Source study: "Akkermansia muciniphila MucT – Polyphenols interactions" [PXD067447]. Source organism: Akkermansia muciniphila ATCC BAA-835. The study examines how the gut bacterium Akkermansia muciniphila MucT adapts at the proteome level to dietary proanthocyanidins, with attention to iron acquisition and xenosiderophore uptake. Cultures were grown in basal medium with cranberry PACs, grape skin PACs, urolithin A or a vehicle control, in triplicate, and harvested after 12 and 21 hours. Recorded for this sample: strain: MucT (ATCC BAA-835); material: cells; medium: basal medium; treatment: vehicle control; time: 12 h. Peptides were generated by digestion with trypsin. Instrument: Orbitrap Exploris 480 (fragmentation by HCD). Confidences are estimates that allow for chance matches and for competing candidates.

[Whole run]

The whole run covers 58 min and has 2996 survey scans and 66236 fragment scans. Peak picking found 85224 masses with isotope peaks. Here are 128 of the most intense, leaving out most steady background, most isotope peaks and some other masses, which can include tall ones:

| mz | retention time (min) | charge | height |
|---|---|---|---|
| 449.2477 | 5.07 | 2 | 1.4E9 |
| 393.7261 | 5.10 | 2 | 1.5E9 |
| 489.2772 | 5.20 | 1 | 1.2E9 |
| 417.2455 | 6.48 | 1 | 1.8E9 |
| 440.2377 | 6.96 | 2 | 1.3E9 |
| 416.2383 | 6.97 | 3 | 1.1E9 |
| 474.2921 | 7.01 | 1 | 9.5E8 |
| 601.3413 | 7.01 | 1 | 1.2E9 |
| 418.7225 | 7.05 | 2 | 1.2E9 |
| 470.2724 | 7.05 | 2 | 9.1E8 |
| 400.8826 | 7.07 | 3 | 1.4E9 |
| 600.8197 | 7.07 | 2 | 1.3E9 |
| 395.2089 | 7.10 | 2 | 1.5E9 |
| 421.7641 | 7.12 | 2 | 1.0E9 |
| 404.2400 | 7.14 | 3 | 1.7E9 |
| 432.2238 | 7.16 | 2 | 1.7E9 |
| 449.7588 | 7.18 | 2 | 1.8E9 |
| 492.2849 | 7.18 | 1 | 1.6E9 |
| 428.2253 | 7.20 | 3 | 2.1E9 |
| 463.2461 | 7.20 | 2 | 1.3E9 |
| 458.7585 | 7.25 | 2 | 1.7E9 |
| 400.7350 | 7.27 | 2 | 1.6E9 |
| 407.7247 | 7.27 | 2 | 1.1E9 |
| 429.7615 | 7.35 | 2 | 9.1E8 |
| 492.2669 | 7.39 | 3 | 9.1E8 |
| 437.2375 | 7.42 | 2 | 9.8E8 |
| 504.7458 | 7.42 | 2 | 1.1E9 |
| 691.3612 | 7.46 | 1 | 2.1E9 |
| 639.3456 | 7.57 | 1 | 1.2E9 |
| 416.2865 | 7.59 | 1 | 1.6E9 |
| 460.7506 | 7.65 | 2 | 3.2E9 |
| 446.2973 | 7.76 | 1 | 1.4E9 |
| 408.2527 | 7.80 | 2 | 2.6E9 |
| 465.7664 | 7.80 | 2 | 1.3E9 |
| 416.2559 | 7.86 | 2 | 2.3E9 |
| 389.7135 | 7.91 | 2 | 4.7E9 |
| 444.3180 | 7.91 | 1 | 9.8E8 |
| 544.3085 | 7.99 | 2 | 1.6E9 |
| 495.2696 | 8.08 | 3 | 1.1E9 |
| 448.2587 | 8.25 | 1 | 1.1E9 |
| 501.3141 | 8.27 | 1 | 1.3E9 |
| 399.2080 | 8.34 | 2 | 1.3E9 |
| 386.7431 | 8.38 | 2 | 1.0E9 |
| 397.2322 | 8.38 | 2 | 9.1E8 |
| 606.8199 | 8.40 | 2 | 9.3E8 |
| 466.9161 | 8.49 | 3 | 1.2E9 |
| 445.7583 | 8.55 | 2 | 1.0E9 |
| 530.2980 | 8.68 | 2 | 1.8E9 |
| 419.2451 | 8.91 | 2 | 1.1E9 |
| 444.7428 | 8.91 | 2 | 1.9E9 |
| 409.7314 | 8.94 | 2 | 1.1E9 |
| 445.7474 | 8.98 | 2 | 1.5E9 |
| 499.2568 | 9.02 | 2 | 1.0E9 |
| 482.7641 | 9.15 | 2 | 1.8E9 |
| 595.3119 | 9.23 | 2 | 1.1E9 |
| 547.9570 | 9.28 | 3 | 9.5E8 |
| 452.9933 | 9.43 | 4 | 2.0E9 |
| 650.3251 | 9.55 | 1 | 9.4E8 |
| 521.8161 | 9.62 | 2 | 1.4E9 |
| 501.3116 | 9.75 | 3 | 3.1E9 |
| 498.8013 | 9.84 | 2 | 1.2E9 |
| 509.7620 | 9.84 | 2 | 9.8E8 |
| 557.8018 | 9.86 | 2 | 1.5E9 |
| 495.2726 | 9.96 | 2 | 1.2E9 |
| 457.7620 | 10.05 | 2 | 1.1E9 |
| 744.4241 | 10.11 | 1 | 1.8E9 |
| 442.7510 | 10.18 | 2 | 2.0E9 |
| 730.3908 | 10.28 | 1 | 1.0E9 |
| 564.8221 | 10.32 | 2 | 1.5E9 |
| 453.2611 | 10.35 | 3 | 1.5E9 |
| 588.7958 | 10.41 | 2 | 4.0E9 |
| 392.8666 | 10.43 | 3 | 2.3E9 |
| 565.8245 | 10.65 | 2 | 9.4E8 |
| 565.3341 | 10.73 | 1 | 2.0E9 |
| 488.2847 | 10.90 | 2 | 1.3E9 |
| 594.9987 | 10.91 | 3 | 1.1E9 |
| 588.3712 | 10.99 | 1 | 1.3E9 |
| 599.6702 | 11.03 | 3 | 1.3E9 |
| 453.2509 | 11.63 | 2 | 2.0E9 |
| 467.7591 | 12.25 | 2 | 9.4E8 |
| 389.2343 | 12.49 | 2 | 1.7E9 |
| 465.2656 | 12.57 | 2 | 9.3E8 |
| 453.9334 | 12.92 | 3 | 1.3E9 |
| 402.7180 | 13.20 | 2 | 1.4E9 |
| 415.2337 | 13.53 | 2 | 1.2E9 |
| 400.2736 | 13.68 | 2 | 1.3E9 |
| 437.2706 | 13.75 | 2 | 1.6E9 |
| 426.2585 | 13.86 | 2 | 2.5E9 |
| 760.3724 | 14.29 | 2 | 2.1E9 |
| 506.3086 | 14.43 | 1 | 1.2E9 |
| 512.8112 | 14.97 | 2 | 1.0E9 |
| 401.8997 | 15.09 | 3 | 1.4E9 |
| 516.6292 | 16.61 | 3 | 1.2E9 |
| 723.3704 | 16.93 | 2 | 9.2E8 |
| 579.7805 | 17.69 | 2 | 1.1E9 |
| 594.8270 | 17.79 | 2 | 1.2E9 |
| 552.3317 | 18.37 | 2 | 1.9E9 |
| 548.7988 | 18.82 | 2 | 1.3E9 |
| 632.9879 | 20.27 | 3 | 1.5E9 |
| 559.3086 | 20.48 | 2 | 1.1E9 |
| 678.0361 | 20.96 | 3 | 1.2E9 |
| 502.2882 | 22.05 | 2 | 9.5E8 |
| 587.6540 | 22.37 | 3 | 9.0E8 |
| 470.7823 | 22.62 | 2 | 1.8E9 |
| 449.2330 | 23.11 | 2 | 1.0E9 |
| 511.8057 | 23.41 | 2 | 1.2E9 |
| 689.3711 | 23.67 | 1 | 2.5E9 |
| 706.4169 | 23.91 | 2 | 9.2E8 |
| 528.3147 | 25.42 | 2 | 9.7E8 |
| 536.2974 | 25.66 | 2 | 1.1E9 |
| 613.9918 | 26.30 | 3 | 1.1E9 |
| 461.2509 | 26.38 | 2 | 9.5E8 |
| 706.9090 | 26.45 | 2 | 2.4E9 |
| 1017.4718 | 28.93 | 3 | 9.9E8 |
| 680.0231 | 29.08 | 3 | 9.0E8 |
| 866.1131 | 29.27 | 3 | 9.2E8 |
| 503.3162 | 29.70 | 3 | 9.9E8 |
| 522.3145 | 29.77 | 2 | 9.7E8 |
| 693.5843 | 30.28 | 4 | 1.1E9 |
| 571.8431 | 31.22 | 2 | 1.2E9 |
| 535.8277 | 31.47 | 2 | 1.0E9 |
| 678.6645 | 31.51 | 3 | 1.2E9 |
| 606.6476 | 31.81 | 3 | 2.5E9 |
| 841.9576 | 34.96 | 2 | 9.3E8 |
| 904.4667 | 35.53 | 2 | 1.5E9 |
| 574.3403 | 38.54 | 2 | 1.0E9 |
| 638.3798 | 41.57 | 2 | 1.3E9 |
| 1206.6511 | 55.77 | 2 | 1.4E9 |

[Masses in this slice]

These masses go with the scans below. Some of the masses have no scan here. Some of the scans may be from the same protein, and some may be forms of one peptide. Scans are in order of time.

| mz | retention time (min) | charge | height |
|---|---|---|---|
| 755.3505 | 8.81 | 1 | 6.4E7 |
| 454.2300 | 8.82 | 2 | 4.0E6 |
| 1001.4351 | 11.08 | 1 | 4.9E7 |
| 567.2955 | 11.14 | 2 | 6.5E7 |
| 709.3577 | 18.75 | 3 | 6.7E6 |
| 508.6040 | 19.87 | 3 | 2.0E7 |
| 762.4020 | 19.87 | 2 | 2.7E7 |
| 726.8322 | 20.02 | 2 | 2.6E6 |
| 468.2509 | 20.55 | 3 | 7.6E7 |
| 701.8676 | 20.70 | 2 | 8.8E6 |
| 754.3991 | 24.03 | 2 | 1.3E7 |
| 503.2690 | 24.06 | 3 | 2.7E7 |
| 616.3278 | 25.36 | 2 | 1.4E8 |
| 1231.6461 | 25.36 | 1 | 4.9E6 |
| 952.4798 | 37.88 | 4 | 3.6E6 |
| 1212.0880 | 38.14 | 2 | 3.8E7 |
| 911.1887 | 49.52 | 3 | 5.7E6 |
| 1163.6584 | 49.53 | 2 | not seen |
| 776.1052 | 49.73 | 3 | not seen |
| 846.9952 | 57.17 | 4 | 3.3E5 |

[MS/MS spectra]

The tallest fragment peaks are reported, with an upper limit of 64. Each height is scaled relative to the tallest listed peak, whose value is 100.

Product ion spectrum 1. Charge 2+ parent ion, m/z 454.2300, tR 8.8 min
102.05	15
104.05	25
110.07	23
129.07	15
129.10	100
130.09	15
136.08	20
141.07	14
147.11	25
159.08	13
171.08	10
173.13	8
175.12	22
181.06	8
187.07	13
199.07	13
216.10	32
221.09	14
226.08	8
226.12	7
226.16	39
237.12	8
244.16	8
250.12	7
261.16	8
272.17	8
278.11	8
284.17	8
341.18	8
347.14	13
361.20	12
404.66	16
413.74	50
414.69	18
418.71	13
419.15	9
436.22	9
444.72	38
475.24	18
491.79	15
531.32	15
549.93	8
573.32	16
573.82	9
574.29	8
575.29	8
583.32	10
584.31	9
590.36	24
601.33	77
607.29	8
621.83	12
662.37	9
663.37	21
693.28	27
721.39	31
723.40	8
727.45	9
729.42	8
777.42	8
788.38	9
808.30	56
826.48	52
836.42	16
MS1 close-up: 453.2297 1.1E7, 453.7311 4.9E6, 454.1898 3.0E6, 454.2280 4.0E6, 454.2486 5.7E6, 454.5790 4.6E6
Proposed peptides:
#1 ADMSKLDK, 99%
Protein: Fe-S metabolism associated SufE (Amuc_1753, B2UML5)
Peaks accounted for: [(129.10, "y(1)-H2O"), (721.39, "y(6)"), (104.05, "immonium M"), (147.11, "y(1)"), (590.36, "y(5)"), (573.32, "y(5)-NH3"), (836.42, "y(7)"), (130.09, "y(1)-NH3"), (187.07, "b(2)"), (159.08, "a(2)"), (418.71, "y(7)^2"), (361.20, "y(6)^2")]

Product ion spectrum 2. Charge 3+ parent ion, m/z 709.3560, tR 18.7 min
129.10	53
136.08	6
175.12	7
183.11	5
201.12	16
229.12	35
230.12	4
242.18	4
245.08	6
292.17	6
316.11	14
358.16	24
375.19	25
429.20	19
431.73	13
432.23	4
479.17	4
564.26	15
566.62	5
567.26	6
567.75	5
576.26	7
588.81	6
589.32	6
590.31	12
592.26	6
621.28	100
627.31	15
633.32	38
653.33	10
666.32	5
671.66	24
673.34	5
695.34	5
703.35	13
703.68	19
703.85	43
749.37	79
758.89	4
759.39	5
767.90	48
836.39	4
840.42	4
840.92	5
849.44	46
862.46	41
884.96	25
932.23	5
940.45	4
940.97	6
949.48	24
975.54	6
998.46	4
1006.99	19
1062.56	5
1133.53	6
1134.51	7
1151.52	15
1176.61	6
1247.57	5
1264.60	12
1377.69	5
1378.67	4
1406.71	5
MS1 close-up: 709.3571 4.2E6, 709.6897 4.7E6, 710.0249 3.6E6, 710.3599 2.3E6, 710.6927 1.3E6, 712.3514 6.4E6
Proposed peptides:
#1 LDEAYKTENSLIKGC(+71.04)QSR, 70%
Protein: Fe-S metabolism associated SufE (Amuc_1753, B2UML5), if the peptide is right
Peaks accounted for: [(621.28, "y(5)"), (749.37, "y(6)"), (767.90, "y(13)^2"), (849.44, "y(14)^2"), (862.46, "y(7)"), (633.32, "y(16)^3"), (229.12, "b(2)"), (884.96, "y(15)^2"), (375.19, "y(6)^2"), (671.66, "y(17)^3"), (949.48, "y(16)^2"), (358.16, "b(3)"), (429.20, "b(4)"), (703.68, "p-NH3^3"), (1006.99, "y(17)^2"), (201.12, "a(2)"), (1151.52, "b(10)"), (564.26, "y(4)"), (316.11, "DEA internal"), (703.35, "p-H2O^3"), (431.73, "y(7)^2"), (590.31, "y(15)^3"), (1264.60, "b(11)"), (653.33, "y(11)^2"), (576.26, "b(10)^2"), (175.12, "y(1)"), (292.17, "YK internal"), (588.81, "y(10)^2"), (567.26, "b(10)-H2O^2"), (245.08, "DE internal"), (940.97, "y(16)-NH3^2"), (592.26, "b(5)"), (975.54, "y(8)"), (1176.61, "y(10)"), (136.08, "immonium Y"), (1377.69, "b(12)"), (840.92, "y(14)-NH3^2"), (1406.71, "y(12)"), (695.34, "y(12)-NH3^2"), (759.39, "y(13)-NH3^2"), (567.75, "b(10)-NH3^2"), (1247.57, "b(11)-NH3"), (242.18, "IK internal"), (840.42, "y(14)-H2O^2")]

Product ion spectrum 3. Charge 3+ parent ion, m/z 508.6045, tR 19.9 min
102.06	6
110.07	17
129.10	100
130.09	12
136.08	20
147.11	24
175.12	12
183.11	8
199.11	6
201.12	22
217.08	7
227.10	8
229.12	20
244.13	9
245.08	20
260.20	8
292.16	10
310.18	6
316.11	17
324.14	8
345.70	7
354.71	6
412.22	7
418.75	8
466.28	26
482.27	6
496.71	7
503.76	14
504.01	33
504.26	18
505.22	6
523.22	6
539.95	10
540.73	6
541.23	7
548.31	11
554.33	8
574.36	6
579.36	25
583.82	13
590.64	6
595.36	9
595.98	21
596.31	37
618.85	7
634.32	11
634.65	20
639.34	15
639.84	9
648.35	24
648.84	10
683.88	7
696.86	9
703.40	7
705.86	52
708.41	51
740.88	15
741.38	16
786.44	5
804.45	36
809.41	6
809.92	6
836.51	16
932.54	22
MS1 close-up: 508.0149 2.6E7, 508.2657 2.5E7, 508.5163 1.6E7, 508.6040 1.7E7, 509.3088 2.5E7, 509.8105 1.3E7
Proposed peptides:
#1 LDEAYKTENSLIK, 99%
Protein: Fe-S metabolism associated SufE (Amuc_1753, B2UML5)
Peaks accounted for: [(129.10, "y(1)-H2O"), (705.86, "y(12)^2"), (804.45, "y(7)"), (648.35, "y(11)^2"), (147.11, "y(1)"), (932.54, "y(8)"), (201.12, "a(2)"), (136.08, "immonium Y"), (229.12, "b(2)"), (316.11, "DEA internal"), (639.34, "y(11)-H2O^2"), (583.82, "y(10)^2"), (130.09, "y(1)-NH3"), (548.31, "y(9)^2"), (696.86, "y(12)-H2O^2"), (639.84, "y(11)-NH3^2"), (260.20, "y(2)"), (703.40, "y(6)"), (574.36, "y(5)"), (102.06, "immonium E"), (786.44, "y(7)-H2O")]

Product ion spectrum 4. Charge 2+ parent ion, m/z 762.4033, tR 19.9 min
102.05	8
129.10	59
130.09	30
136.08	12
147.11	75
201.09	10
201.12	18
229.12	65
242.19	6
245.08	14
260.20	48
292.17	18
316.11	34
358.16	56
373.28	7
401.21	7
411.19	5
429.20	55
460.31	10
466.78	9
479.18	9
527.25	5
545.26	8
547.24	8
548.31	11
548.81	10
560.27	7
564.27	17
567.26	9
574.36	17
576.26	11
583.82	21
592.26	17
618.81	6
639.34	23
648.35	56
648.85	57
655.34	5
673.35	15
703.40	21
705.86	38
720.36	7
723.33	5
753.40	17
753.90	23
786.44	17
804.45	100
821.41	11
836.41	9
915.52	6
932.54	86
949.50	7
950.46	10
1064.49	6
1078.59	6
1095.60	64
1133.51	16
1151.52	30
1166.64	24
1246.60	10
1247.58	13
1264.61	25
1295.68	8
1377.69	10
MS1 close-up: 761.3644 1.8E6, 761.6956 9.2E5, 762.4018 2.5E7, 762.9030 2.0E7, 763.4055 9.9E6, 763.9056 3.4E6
Same neutral mass as scan 3, at another charge and at about the same time. The peaks in common include scan 3's y(2), y(5), y(6), y(7), y(8), y(10)^2, y(11)^2 and y(12)^2.
Proposed peptides:
#1 LDEAYKTENSLIK, 99%
Protein: Fe-S metabolism associated SufE (Amuc_1753, B2UML5)
Peaks accounted for: [(804.45, "y(7)"), (932.54, "y(8)"), (147.11, "y(1)"), (229.12, "b(2)"), (1095.60, "y(9)"), (129.10, "y(1)-H2O"), (648.85, "y(11)^2+i"), (358.16, "b(3)"), (648.35, "y(11)^2"), (429.20, "b(4)"), (260.20, "y(2)"), (705.86, "y(12)^2"), (316.11, "DEA internal"), (1151.52, "b(10)"), (130.09, "y(1)-NH3"), (1264.61, "b(11)"), (1166.64, "y(10)"), (639.34, "y(11)-H2O^2"), (753.90, "p-NH3^2"), (583.82, "y(10)^2"), (703.40, "y(6)"), (201.12, "a(2)"), (292.17, "YK internal"), (592.26, "b(5)"), (753.40, "p-H2O^2"), (564.27, "a(5)"), (574.36, "y(5)"), (786.44, "y(7)-H2O"), (1133.51, "b(10)-H2O"), (245.08, "DE internal"), (1247.58, "b(11)-NH3"), (136.08, "immonium Y"), (576.26, "b(10)^2"), (821.41, "b(7)"), (201.09, "EA internal"), (1377.69, "b(12)"), (1246.60, "b(11)-H2O"), (460.31, "y(4)"), (479.18, "DEAY internal"), (567.26, "b(10)-H2O^2"), (466.78, "y(8)^2"), (1295.68, "y(11)"), (102.05, "immonium E"), (401.21, "a(4)"), (373.28, "y(3)"), (720.36, "b(6)"), (915.52, "y(8)-NH3"), (1064.49, "b(9)"), (1078.59, "y(9)-NH3"), (242.19, "y(2)-H2O"), (411.19, "b(4)-H2O")]

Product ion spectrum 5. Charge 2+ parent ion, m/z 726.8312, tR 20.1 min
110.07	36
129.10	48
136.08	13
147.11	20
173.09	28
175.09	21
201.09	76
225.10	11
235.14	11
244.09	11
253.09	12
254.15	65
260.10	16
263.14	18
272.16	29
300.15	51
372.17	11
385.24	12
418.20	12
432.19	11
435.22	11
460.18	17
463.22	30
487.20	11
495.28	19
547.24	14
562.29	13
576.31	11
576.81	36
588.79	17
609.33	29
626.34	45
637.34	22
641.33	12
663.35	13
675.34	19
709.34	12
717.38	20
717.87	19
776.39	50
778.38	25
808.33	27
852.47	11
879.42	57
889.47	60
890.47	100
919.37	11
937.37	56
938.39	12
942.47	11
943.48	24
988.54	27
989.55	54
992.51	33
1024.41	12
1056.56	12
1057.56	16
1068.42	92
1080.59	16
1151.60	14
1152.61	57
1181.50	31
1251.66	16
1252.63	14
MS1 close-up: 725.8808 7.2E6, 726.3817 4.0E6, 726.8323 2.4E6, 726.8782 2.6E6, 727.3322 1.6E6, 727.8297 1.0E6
Proposed peptides:
#1 GTLLMENDSDETK, 90%
Protein: UTP--glucose-1-phosphate uridylyltransferase (Amuc_1741, B2UMK3)
Peaks accounted for: [(1068.42, "y(9)"), (254.15, "b(3)-H2O"), (937.37, "y(8)"), (129.10, "y(1)-H2O"), (1181.50, "y(10)"), (272.16, "b(3)"), (808.33, "y(7)"), (147.11, "y(1)"), (385.24, "b(4)"), (919.37, "y(8)-H2O")]
Probable co-eluting peptide: AEVYVLTKEEGGR [z=2] - b(2) 201.09, b(3) 300.15, y(4) 418.20, b(4) 463.22, b(5) 562.29, y(6) 675.34, y(7) 776.39, y(8) 889.47, y(9) 988.54

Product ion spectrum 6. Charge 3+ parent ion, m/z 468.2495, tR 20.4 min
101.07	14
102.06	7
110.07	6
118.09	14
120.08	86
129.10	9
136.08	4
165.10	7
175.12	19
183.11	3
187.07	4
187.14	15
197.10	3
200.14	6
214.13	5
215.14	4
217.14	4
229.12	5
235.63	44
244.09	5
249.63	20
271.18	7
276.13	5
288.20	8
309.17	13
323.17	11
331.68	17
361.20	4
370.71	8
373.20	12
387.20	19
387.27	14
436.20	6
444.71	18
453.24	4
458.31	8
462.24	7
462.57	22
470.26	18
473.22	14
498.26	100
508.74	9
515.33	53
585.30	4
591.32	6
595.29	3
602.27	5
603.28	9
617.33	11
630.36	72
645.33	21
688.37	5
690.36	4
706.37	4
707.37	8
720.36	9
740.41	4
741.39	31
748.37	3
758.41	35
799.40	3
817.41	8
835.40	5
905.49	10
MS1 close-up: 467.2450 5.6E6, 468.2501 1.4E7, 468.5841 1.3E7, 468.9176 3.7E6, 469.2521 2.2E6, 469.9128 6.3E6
Proposed peptides:
#1 GRFHFQDGAVLR, 99%
Protein: UTP--glucose-1-phosphate uridylyltransferase (Amuc_1741, B2UMK3)
Peaks accounted for: [(498.26, "b(4)"), (120.08, "immonium F"), (630.36, "y(6)"), (515.33, "y(5)"), (758.41, "y(7)"), (741.39, "y(7)-NH3"), (462.57, "p-NH3^3"), (645.33, "b(5)"), (249.63, "b(4)^2"), (387.20, "b(6)^2"), (175.12, "y(1)"), (470.26, "a(4)"), (444.71, "b(7)^2"), (473.22, "b(8)^2"), (387.27, "y(3)"), (101.07, "immonium Q"), (323.17, "b(5)^2"), (617.33, "a(5)"), (905.49, "y(8)"), (508.74, "b(9)^2"), (458.31, "y(4)"), (288.20, "y(2)"), (370.71, "y(7)-H2O^2"), (462.24, "p-H2O^3"), (271.18, "y(2)-NH3"), (436.20, "b(7)-NH3^2"), (110.07, "immonium H"), (276.13, "FQ internal"), (214.13, "b(2)"), (244.09, "QD internal"), (740.41, "y(7)-H2O"), (361.20, "b(3)"), (197.10, "b(2)-NH3")]

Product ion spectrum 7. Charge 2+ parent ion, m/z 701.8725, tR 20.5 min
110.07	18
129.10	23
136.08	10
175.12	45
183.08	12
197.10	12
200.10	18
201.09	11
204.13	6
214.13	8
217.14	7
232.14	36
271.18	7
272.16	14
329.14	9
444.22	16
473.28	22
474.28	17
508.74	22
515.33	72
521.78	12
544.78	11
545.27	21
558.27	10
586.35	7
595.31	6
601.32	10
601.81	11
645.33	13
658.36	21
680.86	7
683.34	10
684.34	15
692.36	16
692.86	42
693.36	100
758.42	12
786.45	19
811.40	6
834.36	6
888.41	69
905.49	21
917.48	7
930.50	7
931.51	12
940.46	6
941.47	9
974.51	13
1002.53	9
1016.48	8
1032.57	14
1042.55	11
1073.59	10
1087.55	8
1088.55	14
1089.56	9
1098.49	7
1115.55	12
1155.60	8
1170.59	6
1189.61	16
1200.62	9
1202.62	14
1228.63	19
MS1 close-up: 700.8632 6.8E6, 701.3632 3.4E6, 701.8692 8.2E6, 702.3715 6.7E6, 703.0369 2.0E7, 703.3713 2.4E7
Same neutral mass as scan 6, at another charge and at about the same time. Recurring here: scan 6's b(2), b(5), b(9)^2, y(1), y(5), y(7) and y(8).
Proposed peptides:
#1 GRFHFQDGAVLR, 99%
Protein: UTP--glucose-1-phosphate uridylyltransferase (Amuc_1741, B2UMK3)
Peaks accounted for: [(693.36, "p-NH3^2"), (515.33, "y(5)"), (888.41, "b(7)"), (175.12, "y(1)"), (692.86, "p-H2O^2"), (508.74, "b(9)^2"), (905.49, "y(8)"), (1228.63, "b(11)"), (110.07, "immonium H"), (1189.61, "y(10)"), (645.33, "b(5)"), (521.78, "y(9)^2"), (1115.55, "b(10)"), (197.10, "b(2)-NH3"), (758.42, "y(7)"), (1042.55, "y(9)"), (558.27, "b(10)^2"), (1200.62, "a(11)"), (214.13, "b(2)"), (1087.55, "a(10)"), (1016.48, "b(9)"), (271.18, "y(2)-NH3"), (595.31, "y(10)^2")]

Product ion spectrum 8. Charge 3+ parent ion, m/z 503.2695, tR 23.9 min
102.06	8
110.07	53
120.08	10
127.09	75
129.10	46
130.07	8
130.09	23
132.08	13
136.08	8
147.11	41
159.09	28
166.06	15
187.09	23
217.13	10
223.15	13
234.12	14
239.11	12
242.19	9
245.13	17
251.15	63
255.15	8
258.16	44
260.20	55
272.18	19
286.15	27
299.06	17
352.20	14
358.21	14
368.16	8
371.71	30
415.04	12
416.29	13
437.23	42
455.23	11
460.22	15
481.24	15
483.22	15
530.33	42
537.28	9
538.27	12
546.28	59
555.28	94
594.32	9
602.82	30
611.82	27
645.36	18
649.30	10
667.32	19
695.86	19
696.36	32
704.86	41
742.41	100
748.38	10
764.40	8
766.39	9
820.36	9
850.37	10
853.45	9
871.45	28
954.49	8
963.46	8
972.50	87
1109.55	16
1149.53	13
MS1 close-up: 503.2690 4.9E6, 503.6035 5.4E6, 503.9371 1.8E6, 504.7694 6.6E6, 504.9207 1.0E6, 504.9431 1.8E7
Proposed peptides:
#1 VWLHTEPDNGVLK, 99%
Protein: Fe-S metabolism associated SufE (Amuc_1753, B2UML5)
Peaks accounted for: [(742.41, "y(7)"), (555.28, "y(10)^2"), (972.50, "y(9)"), (251.15, "LH internal"), (546.28, "y(10)-H2O^2"), (260.20, "y(2)"), (110.07, "immonium H"), (129.10, "y(1)-H2O"), (258.16, "a(2)"), (437.23, "WLH internal"), (530.33, "y(5)"), (704.86, "y(12)^2"), (147.11, "y(1)"), (602.82, "y(11)-H2O^2"), (371.71, "y(7)^2"), (159.09, "immonium W"), (871.45, "y(8)"), (611.82, "y(11)^2"), (286.15, "b(2)"), (130.09, "y(1)-NH3"), (695.86, "y(12)-H2O^2"), (645.36, "y(6)"), (1109.55, "y(10)"), (481.24, "LHTE internal"), (483.22, "PDNGV internal"), (352.20, "LHT internal"), (1149.53, "b(10)"), (223.15, "LH-CO internal"), (416.29, "y(4)"), (239.11, "HT internal"), (538.27, "WLHT internal"), (748.38, "b(6)-H2O"), (242.19, "y(2)-H2O"), (766.39, "b(6)"), (954.49, "y(9)-H2O"), (368.16, "HTE internal"), (102.06, "immonium E")]

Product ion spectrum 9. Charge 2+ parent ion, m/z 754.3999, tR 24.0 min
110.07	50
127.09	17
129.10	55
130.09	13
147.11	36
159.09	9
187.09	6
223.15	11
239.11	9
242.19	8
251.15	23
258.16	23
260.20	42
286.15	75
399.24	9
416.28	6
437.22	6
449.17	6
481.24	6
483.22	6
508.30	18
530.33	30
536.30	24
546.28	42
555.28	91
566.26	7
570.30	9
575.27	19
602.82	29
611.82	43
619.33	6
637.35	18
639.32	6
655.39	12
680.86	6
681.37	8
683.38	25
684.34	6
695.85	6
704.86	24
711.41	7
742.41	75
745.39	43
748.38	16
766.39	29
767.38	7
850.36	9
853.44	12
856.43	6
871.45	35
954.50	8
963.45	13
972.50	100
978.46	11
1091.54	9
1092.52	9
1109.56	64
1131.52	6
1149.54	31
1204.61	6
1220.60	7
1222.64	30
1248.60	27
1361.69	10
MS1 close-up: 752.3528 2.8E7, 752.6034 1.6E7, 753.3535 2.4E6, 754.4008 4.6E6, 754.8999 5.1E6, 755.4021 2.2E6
Same neutral mass as scan 8, at another charge and at about the same time. Shared peaks include scan 8's y(5), y(7), y(8), y(9), y(10), y(10)^2, y(11)^2 and y(12)^2.
Proposed peptides:
#1 VWLHTEPDNGVLK, 99%
Protein: Fe-S metabolism associated SufE (Amuc_1753, B2UML5)
Peaks accounted for: [(972.50, "y(9)"), (555.28, "y(10)^2"), (742.41, "y(7)"), (286.15, "b(2)"), (1109.56, "y(10)"), (129.10, "y(1)-H2O"), (110.07, "immonium H"), (745.39, "p-H2O^2"), (611.82, "y(11)^2"), (260.20, "y(2)"), (546.28, "y(10)-H2O^2"), (147.11, "y(1)"), (871.45, "y(8)"), (1149.54, "b(10)"), (530.33, "y(5)"), (1222.64, "y(11)"), (766.39, "b(6)"), (602.82, "y(11)-H2O^2"), (1248.60, "b(11)"), (704.86, "y(12)^2"), (536.30, "b(4)"), (251.15, "LH internal"), (258.16, "a(2)"), (575.27, "b(10)^2"), (508.30, "a(4)"), (637.35, "b(5)"), (748.38, "b(6)-H2O"), (130.09, "y(1)-NH3"), (853.44, "y(8)-H2O"), (978.46, "b(8)"), (223.15, "LH-CO internal"), (1361.69, "b(12)"), (1091.54, "y(10)-H2O"), (399.24, "b(3)"), (239.11, "HT internal"), (159.09, "immonium W"), (954.50, "y(9)-H2O"), (242.19, "y(2)-H2O"), (1220.60, "a(11)"), (566.26, "b(10)-H2O^2"), (619.33, "b(5)-H2O"), (481.24, "LHTE internal"), (416.28, "y(4)"), (1131.52, "b(10)-H2O"), (483.22, "PDNGV internal")]

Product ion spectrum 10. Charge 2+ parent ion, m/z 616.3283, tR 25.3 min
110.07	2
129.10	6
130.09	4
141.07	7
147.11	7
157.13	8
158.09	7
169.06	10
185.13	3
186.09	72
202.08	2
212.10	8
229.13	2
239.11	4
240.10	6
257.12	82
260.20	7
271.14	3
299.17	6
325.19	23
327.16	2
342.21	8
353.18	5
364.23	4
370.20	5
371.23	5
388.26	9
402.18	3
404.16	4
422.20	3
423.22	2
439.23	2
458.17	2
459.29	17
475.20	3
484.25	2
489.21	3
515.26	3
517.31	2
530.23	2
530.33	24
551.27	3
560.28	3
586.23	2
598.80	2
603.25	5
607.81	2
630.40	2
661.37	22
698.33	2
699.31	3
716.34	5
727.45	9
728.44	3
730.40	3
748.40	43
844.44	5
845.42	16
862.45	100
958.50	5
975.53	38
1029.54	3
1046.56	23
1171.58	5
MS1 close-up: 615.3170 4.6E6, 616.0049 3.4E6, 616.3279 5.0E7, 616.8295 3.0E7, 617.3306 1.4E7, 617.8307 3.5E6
Proposed peptides:
#1 ANALNSMAAQIK, 99%
Protein: Fe-S metabolism associated SufE (Amuc_1753, B2UML5)
Peaks accounted for: [(862.45, "y(8)"), (257.12, "b(3)"), (186.09, "b(2)"), (748.40, "y(7)"), (975.53, "y(9)"), (530.33, "y(5)"), (1046.56, "y(10)"), (661.37, "y(6)"), (459.29, "y(4)"), (845.42, "y(8)-NH3"), (169.06, "b(2)-NH3"), (388.26, "y(3)"), (157.13, "AL-CO internal"), (147.11, "y(1)"), (260.20, "y(2)"), (158.09, "a(2)"), (129.10, "y(1)-H2O"), (299.17, "NAL internal"), (240.10, "b(3)-NH3"), (958.50, "y(9)-NH3"), (371.23, "y(3)-NH3"), (844.44, "y(8)-H2O"), (353.18, "b(4)-NH3"), (239.11, "b(3)-H2O"), (404.16, "NSMA internal"), (130.09, "y(1)-NH3"), (185.13, "AL internal"), (1029.54, "y(10)-NH3"), (271.14, "AAQ internal"), (402.18, "MAAQ internal"), (484.25, "b(5)"), (229.13, "a(3)"), (202.08, "NS internal"), (423.22, "y(8)-NH3^2"), (607.81, "p-NH3^2")]

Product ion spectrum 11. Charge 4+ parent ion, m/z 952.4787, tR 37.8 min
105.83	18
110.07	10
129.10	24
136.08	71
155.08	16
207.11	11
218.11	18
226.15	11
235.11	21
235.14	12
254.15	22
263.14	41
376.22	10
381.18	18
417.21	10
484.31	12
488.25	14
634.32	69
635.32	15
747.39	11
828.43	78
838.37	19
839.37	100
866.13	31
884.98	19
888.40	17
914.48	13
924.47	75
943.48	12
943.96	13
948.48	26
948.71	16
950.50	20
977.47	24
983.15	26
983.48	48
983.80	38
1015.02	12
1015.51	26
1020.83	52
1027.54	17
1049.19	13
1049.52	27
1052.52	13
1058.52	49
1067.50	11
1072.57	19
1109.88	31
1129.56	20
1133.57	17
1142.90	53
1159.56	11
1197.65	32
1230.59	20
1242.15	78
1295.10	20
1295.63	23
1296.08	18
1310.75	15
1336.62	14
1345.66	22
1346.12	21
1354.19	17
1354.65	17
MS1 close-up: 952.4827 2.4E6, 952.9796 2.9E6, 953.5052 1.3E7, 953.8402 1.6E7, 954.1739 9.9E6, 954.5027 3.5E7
Proposed peptides:
#1 GRFHFQDGAVLRGTLLMENDSDETKEILPGVYAGA, 90%
Protein: UTP--glucose-1-phosphate uridylyltransferase (Amuc_1741, B2UMK3)
Peaks accounted for: [(828.43, "b(15)^2"), (136.08, "immonium Y"), (634.32, "y(7)"), (1142.90, "b(31)^3"), (1020.83, "b(27)^3"), (1058.52, "b(28)^3"), (1109.88, "b(30)^3"), (983.15, "b(26)^3"), (1345.66, "b(24)^2"), (254.15, "PGV internal"), (1129.56, "b(20)^2"), (1295.10, "b(23)^2"), (950.50, "b(17)^2"), (1230.59, "b(22)^2"), (884.98, "b(16)^2"), (381.18, "y(4)"), (218.11, "y(3)"), (888.40, "b(7)"), (488.25, "PGVYA internal"), (1336.62, "b(24)-H2O^2"), (484.31, "KEIL internal"), (1015.02, "b(18)^2"), (1067.50, "y(20)-H2O^2"), (747.39, "y(8)"), (110.07, "immonium H"), (417.21, "PGVY internal")]

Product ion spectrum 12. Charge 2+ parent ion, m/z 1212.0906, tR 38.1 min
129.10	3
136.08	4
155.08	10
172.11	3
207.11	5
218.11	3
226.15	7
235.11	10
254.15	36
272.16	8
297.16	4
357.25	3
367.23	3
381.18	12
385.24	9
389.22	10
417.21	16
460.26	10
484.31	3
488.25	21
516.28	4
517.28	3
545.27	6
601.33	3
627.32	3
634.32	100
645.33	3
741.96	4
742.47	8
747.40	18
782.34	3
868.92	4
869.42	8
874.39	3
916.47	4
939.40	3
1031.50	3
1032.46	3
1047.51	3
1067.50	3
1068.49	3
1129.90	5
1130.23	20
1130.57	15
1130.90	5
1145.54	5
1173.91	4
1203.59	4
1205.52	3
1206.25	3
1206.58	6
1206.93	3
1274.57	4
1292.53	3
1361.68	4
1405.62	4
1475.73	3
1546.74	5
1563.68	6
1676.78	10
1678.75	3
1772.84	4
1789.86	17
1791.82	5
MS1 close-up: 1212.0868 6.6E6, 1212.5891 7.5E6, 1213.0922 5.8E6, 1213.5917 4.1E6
Relative to scan 11, the neutral mass is about 1383.72 Da lighter. Shared peaks include that scan's y(3), y(4), y(7) and y(8).
Proposed peptides:
#1 GTLLMENDSDETKEILPGVYAGA, 99%
Protein: UTP--glucose-1-phosphate uridylyltransferase (Amuc_1741, B2UMK3)
Peaks accounted for: [(634.32, "y(7)"), (254.15, "b(3)-H2O"), (488.25, "PGVYA internal"), (747.40, "y(8)"), (1789.86, "b(16)"), (417.21, "PGVY internal"), (381.18, "y(4)"), (235.11, "YA internal"), (155.08, "PG internal"), (1676.78, "b(15)"), (385.24, "b(4)"), (272.16, "b(3)"), (545.27, "PGVYAG internal"), (1563.68, "b(14)"), (207.11, "YA-CO internal"), (136.08, "immonium Y"), (516.28, "b(5)"), (218.11, "y(3)"), (782.34, "b(14)^2"), (645.33, "b(6)"), (601.33, "y(12)-NH3^2"), (484.31, "KEIL internal"), (627.32, "b(6)-H2O"), (1067.50, "y(20)-H2O^2"), (367.23, "b(4)-H2O"), (874.39, "b(8)")]

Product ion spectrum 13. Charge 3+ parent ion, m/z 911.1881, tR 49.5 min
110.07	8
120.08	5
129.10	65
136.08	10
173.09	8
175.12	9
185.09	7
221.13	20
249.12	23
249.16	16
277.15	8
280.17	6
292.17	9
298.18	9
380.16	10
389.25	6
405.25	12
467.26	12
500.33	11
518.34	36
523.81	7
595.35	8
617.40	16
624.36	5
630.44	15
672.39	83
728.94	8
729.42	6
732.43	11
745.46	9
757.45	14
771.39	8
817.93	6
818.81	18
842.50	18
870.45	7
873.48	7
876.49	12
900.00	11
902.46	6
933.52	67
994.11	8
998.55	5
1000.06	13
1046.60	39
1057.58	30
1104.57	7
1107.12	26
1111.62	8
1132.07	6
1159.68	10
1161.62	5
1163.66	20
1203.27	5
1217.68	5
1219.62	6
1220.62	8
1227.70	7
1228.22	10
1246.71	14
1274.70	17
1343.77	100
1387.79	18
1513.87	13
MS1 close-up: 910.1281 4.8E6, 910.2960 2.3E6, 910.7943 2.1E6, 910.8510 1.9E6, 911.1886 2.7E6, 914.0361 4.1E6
Proposed peptides:
#1 LYKLVDSLDGLGLPSLIGMDKLTLR selected as M+1, 99%
Protein: UTP--glucose-1-phosphate uridylyltransferase (Amuc_1741, B2UMK3)
Peaks accounted for: [(1343.77, "y(12)"), (672.39, "y(12)^2"), (933.52, "y(8)"), (1046.60, "y(9)"), (518.34, "b(4)"), (1057.58, "y(20)^2"), (1107.12, "y(21)^2"), (1163.66, "y(22)^2"), (818.81, "y(23)^3"), (842.50, "y(16)^2"), (1387.79, "b(13)"), (1274.70, "b(12)"), (617.40, "b(5)"), (249.16, "a(2)"), (630.44, "y(5)"), (757.45, "y(14)^2"), (1246.71, "y(11)"), (1513.87, "y(14)"), (1000.06, "y(19)^2"), (405.25, "b(3)"), (876.49, "y(7)"), (467.26, "y(8)^2"), (900.00, "y(17)^2"), (732.43, "b(6)"), (500.33, "b(4)-H2O"), (1159.68, "y(10)"), (136.08, "immonium Y"), (298.18, "LPS internal"), (745.46, "y(6)"), (292.17, "YK internal"), (175.12, "y(1)"), (277.15, "b(2)"), (728.94, "y(13)^2"), (523.81, "y(9)^2"), (185.09, "PS internal"), (1227.70, "y(23)^2"), (280.17, "LPS-H2O internal"), (389.25, "y(3)"), (1217.68, "b(11)")]

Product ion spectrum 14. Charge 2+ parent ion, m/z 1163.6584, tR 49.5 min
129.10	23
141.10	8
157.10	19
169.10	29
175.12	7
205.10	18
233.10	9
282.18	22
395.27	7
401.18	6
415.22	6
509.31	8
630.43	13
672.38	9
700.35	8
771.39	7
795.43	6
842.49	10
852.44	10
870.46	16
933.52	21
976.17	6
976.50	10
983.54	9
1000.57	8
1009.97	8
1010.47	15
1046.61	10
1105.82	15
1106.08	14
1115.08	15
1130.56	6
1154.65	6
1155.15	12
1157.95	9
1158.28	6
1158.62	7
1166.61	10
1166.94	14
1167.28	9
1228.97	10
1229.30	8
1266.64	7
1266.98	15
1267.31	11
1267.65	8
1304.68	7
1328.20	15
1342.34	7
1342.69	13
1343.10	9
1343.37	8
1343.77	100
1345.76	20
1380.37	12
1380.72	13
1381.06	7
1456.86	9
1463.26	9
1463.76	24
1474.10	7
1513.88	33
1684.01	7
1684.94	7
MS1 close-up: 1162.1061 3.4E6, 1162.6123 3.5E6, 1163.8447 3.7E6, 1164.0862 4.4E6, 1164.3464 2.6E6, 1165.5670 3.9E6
Proposed peptides:
#1 LVDSLDGLGLPSLIGMDKLTLR, 90%
Protein: UTP--glucose-1-phosphate uridylyltransferase (Amuc_1741, B2UMK3)
Peaks accounted for: [(1343.77, "y(12)"), (1513.88, "y(14)"), (933.52, "y(8)"), (870.46, "b(9)"), (630.43, "y(5)"), (1155.15, "p-NH3^2"), (842.49, "y(16)^2"), (1046.61, "y(9)"), (852.44, "b(9)-H2O"), (672.38, "y(12)^2"), (1456.86, "y(13)"), (983.54, "b(10)"), (700.35, "b(7)"), (175.12, "y(1)"), (1154.65, "p-H2O^2"), (415.22, "b(4)"), (795.43, "b(8)-H2O")]

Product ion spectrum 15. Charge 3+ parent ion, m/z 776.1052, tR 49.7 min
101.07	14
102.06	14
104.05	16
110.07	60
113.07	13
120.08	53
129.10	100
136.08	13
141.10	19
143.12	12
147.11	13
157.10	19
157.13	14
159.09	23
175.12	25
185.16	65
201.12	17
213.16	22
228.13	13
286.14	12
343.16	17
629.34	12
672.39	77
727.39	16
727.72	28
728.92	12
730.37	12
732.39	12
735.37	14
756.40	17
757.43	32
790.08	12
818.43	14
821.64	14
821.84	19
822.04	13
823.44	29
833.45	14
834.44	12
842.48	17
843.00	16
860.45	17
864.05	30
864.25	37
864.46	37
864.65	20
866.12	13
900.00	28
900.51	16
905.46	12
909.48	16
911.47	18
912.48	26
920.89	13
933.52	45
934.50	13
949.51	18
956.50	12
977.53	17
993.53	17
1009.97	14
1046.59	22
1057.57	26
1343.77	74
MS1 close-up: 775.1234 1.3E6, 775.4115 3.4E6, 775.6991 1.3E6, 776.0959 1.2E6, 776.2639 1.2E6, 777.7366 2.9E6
Same neutral mass as scan 14, in a different charge state and at about the same time. Shared peaks include that scan's y(1), y(8), y(9), y(12), y(12)^2 and y(16)^2.
Proposed peptides:
#1 LVDSLDGLGLPSLIGMDKLTLR, 90%
Protein: UTP--glucose-1-phosphate uridylyltransferase (Amuc_1741, B2UMK3)
Peaks accounted for: [(672.39, "y(12)^2"), (1343.77, "y(12)"), (185.16, "a(2)"), (933.52, "y(8)"), (757.43, "y(14)^2"), (900.00, "y(17)^2"), (1057.57, "y(20)^2"), (175.12, "y(1)"), (1046.59, "y(9)"), (213.16, "b(2)"), (842.48, "y(16)^2"), (104.05, "immonium M"), (728.92, "y(13)^2")]

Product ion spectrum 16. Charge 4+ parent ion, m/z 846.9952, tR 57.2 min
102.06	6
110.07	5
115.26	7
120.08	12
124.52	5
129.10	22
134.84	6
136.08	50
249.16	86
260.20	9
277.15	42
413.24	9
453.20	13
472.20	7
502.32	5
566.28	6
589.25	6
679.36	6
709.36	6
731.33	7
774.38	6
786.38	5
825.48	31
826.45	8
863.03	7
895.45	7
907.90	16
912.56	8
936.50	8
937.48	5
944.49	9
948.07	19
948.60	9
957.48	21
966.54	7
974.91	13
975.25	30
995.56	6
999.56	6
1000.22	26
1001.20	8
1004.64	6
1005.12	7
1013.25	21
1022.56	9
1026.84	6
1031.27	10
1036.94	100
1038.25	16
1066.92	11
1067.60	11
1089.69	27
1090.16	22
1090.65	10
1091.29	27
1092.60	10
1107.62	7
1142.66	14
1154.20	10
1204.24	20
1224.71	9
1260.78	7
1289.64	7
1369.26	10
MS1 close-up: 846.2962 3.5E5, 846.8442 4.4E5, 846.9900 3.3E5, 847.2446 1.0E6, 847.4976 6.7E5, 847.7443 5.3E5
Proposed peptides:
#1 LYADSDSLITKGLIAVFIRLLSGLPPEEILK, 90%
Protein: Fe-S metabolism associated SufE (Amuc_1753, B2UML5)
Peaks accounted for: [(1036.94, "y(29)^3"), (249.16, "a(2)"), (136.08, "immonium Y"), (277.15, "b(2)"), (825.48, "y(7)"), (975.25, "y(27)^3+i"), (1091.29, "y(30)^3"), (129.10, "y(1)-H2O"), (1013.25, "y(28)^3"), (1204.24, "y(22)^2"), (948.07, "y(17)^2"), (453.20, "PPEE internal"), (974.91, "y(27)^3"), (120.08, "immonium F"), (1369.26, "b(26)-NH3^2"), (413.24, "y(7)^2"), (260.20, "y(2)"), (912.56, "y(16)^2"), (1260.78, "y(23)^2"), (863.03, "y(15)^2"), (679.36, "PPEEIL internal"), (102.06, "immonium E"), (995.56, "y(9)"), (502.32, "y(4)")]

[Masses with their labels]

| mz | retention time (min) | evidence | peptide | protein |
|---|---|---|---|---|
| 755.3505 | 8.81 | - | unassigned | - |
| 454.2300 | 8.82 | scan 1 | ADMSKLDK | Fe-S metabolism associated SufE (B2UML5) |
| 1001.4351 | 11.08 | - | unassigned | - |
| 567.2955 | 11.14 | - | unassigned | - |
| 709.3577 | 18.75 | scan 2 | LDEAYKTENSLIKGC(+71.04)QSR (uncertain) | Fe-S metabolism associated SufE (B2UML5), if the peptide is right |
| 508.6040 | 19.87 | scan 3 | LDEAYKTENSLIK | Fe-S metabolism associated SufE (B2UML5) |
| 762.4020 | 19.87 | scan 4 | LDEAYKTENSLIK | Fe-S metabolism associated SufE (B2UML5) |
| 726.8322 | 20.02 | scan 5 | GTLLMENDSDETK | UTP--glucose-1-phosphate uridylyltransferase (B2UMK3) |
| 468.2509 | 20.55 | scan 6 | GRFHFQDGAVLR | UTP--glucose-1-phosphate uridylyltransferase (B2UMK3) |
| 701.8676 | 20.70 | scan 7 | GRFHFQDGAVLR | UTP--glucose-1-phosphate uridylyltransferase (B2UMK3) |
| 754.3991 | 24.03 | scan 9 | VWLHTEPDNGVLK | Fe-S metabolism associated SufE (B2UML5) |
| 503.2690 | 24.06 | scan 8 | VWLHTEPDNGVLK | Fe-S metabolism associated SufE (B2UML5) |
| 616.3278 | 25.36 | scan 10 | ANALNSMAAQIK | Fe-S metabolism associated SufE (B2UML5) |
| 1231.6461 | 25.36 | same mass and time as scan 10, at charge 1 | ANALNSMAAQIK | Fe-S metabolism associated SufE (B2UML5) |
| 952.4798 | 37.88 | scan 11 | GRFHFQDGAVLRGTLLMENDSDETKEILPGVYAGA | UTP--glucose-1-phosphate uridylyltransferase (B2UMK3) |
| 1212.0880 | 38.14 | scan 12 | GTLLMENDSDETKEILPGVYAGA | UTP--glucose-1-phosphate uridylyltransferase (B2UMK3) |
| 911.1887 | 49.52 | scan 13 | LYKLVDSLDGLGLPSLIGMDKLTLR selected as M+1 | UTP--glucose-1-phosphate uridylyltransferase (B2UMK3) |
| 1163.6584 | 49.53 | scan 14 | LVDSLDGLGLPSLIGMDKLTLR | UTP--glucose-1-phosphate uridylyltransferase (B2UMK3) |
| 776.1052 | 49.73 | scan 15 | LVDSLDGLGLPSLIGMDKLTLR | UTP--glucose-1-phosphate uridylyltransferase (B2UMK3) |
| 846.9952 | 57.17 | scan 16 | LYADSDSLITKGLIAVFIRLLSGLPPEEILK | Fe-S metabolism associated SufE (B2UML5) |

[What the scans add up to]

- Scans 1, 3, 4, 8, 9, 10 and 16: 5 peptides of Fe-S metabolism associated SufE (Amuc_1753, B2UML5). These scans cover residues 37-49, 55-106 and 118-129 of its 139 residues. Scan 2 may belong here too.
- Scans 5, 6, 7, 11, 12, 13, 14 and 15: 6 peptides of UTP--glucose-1-phosphate uridylyltransferase (Amuc_1741, B2UMK3). These scans cover residues 402-461 of its 461 residues.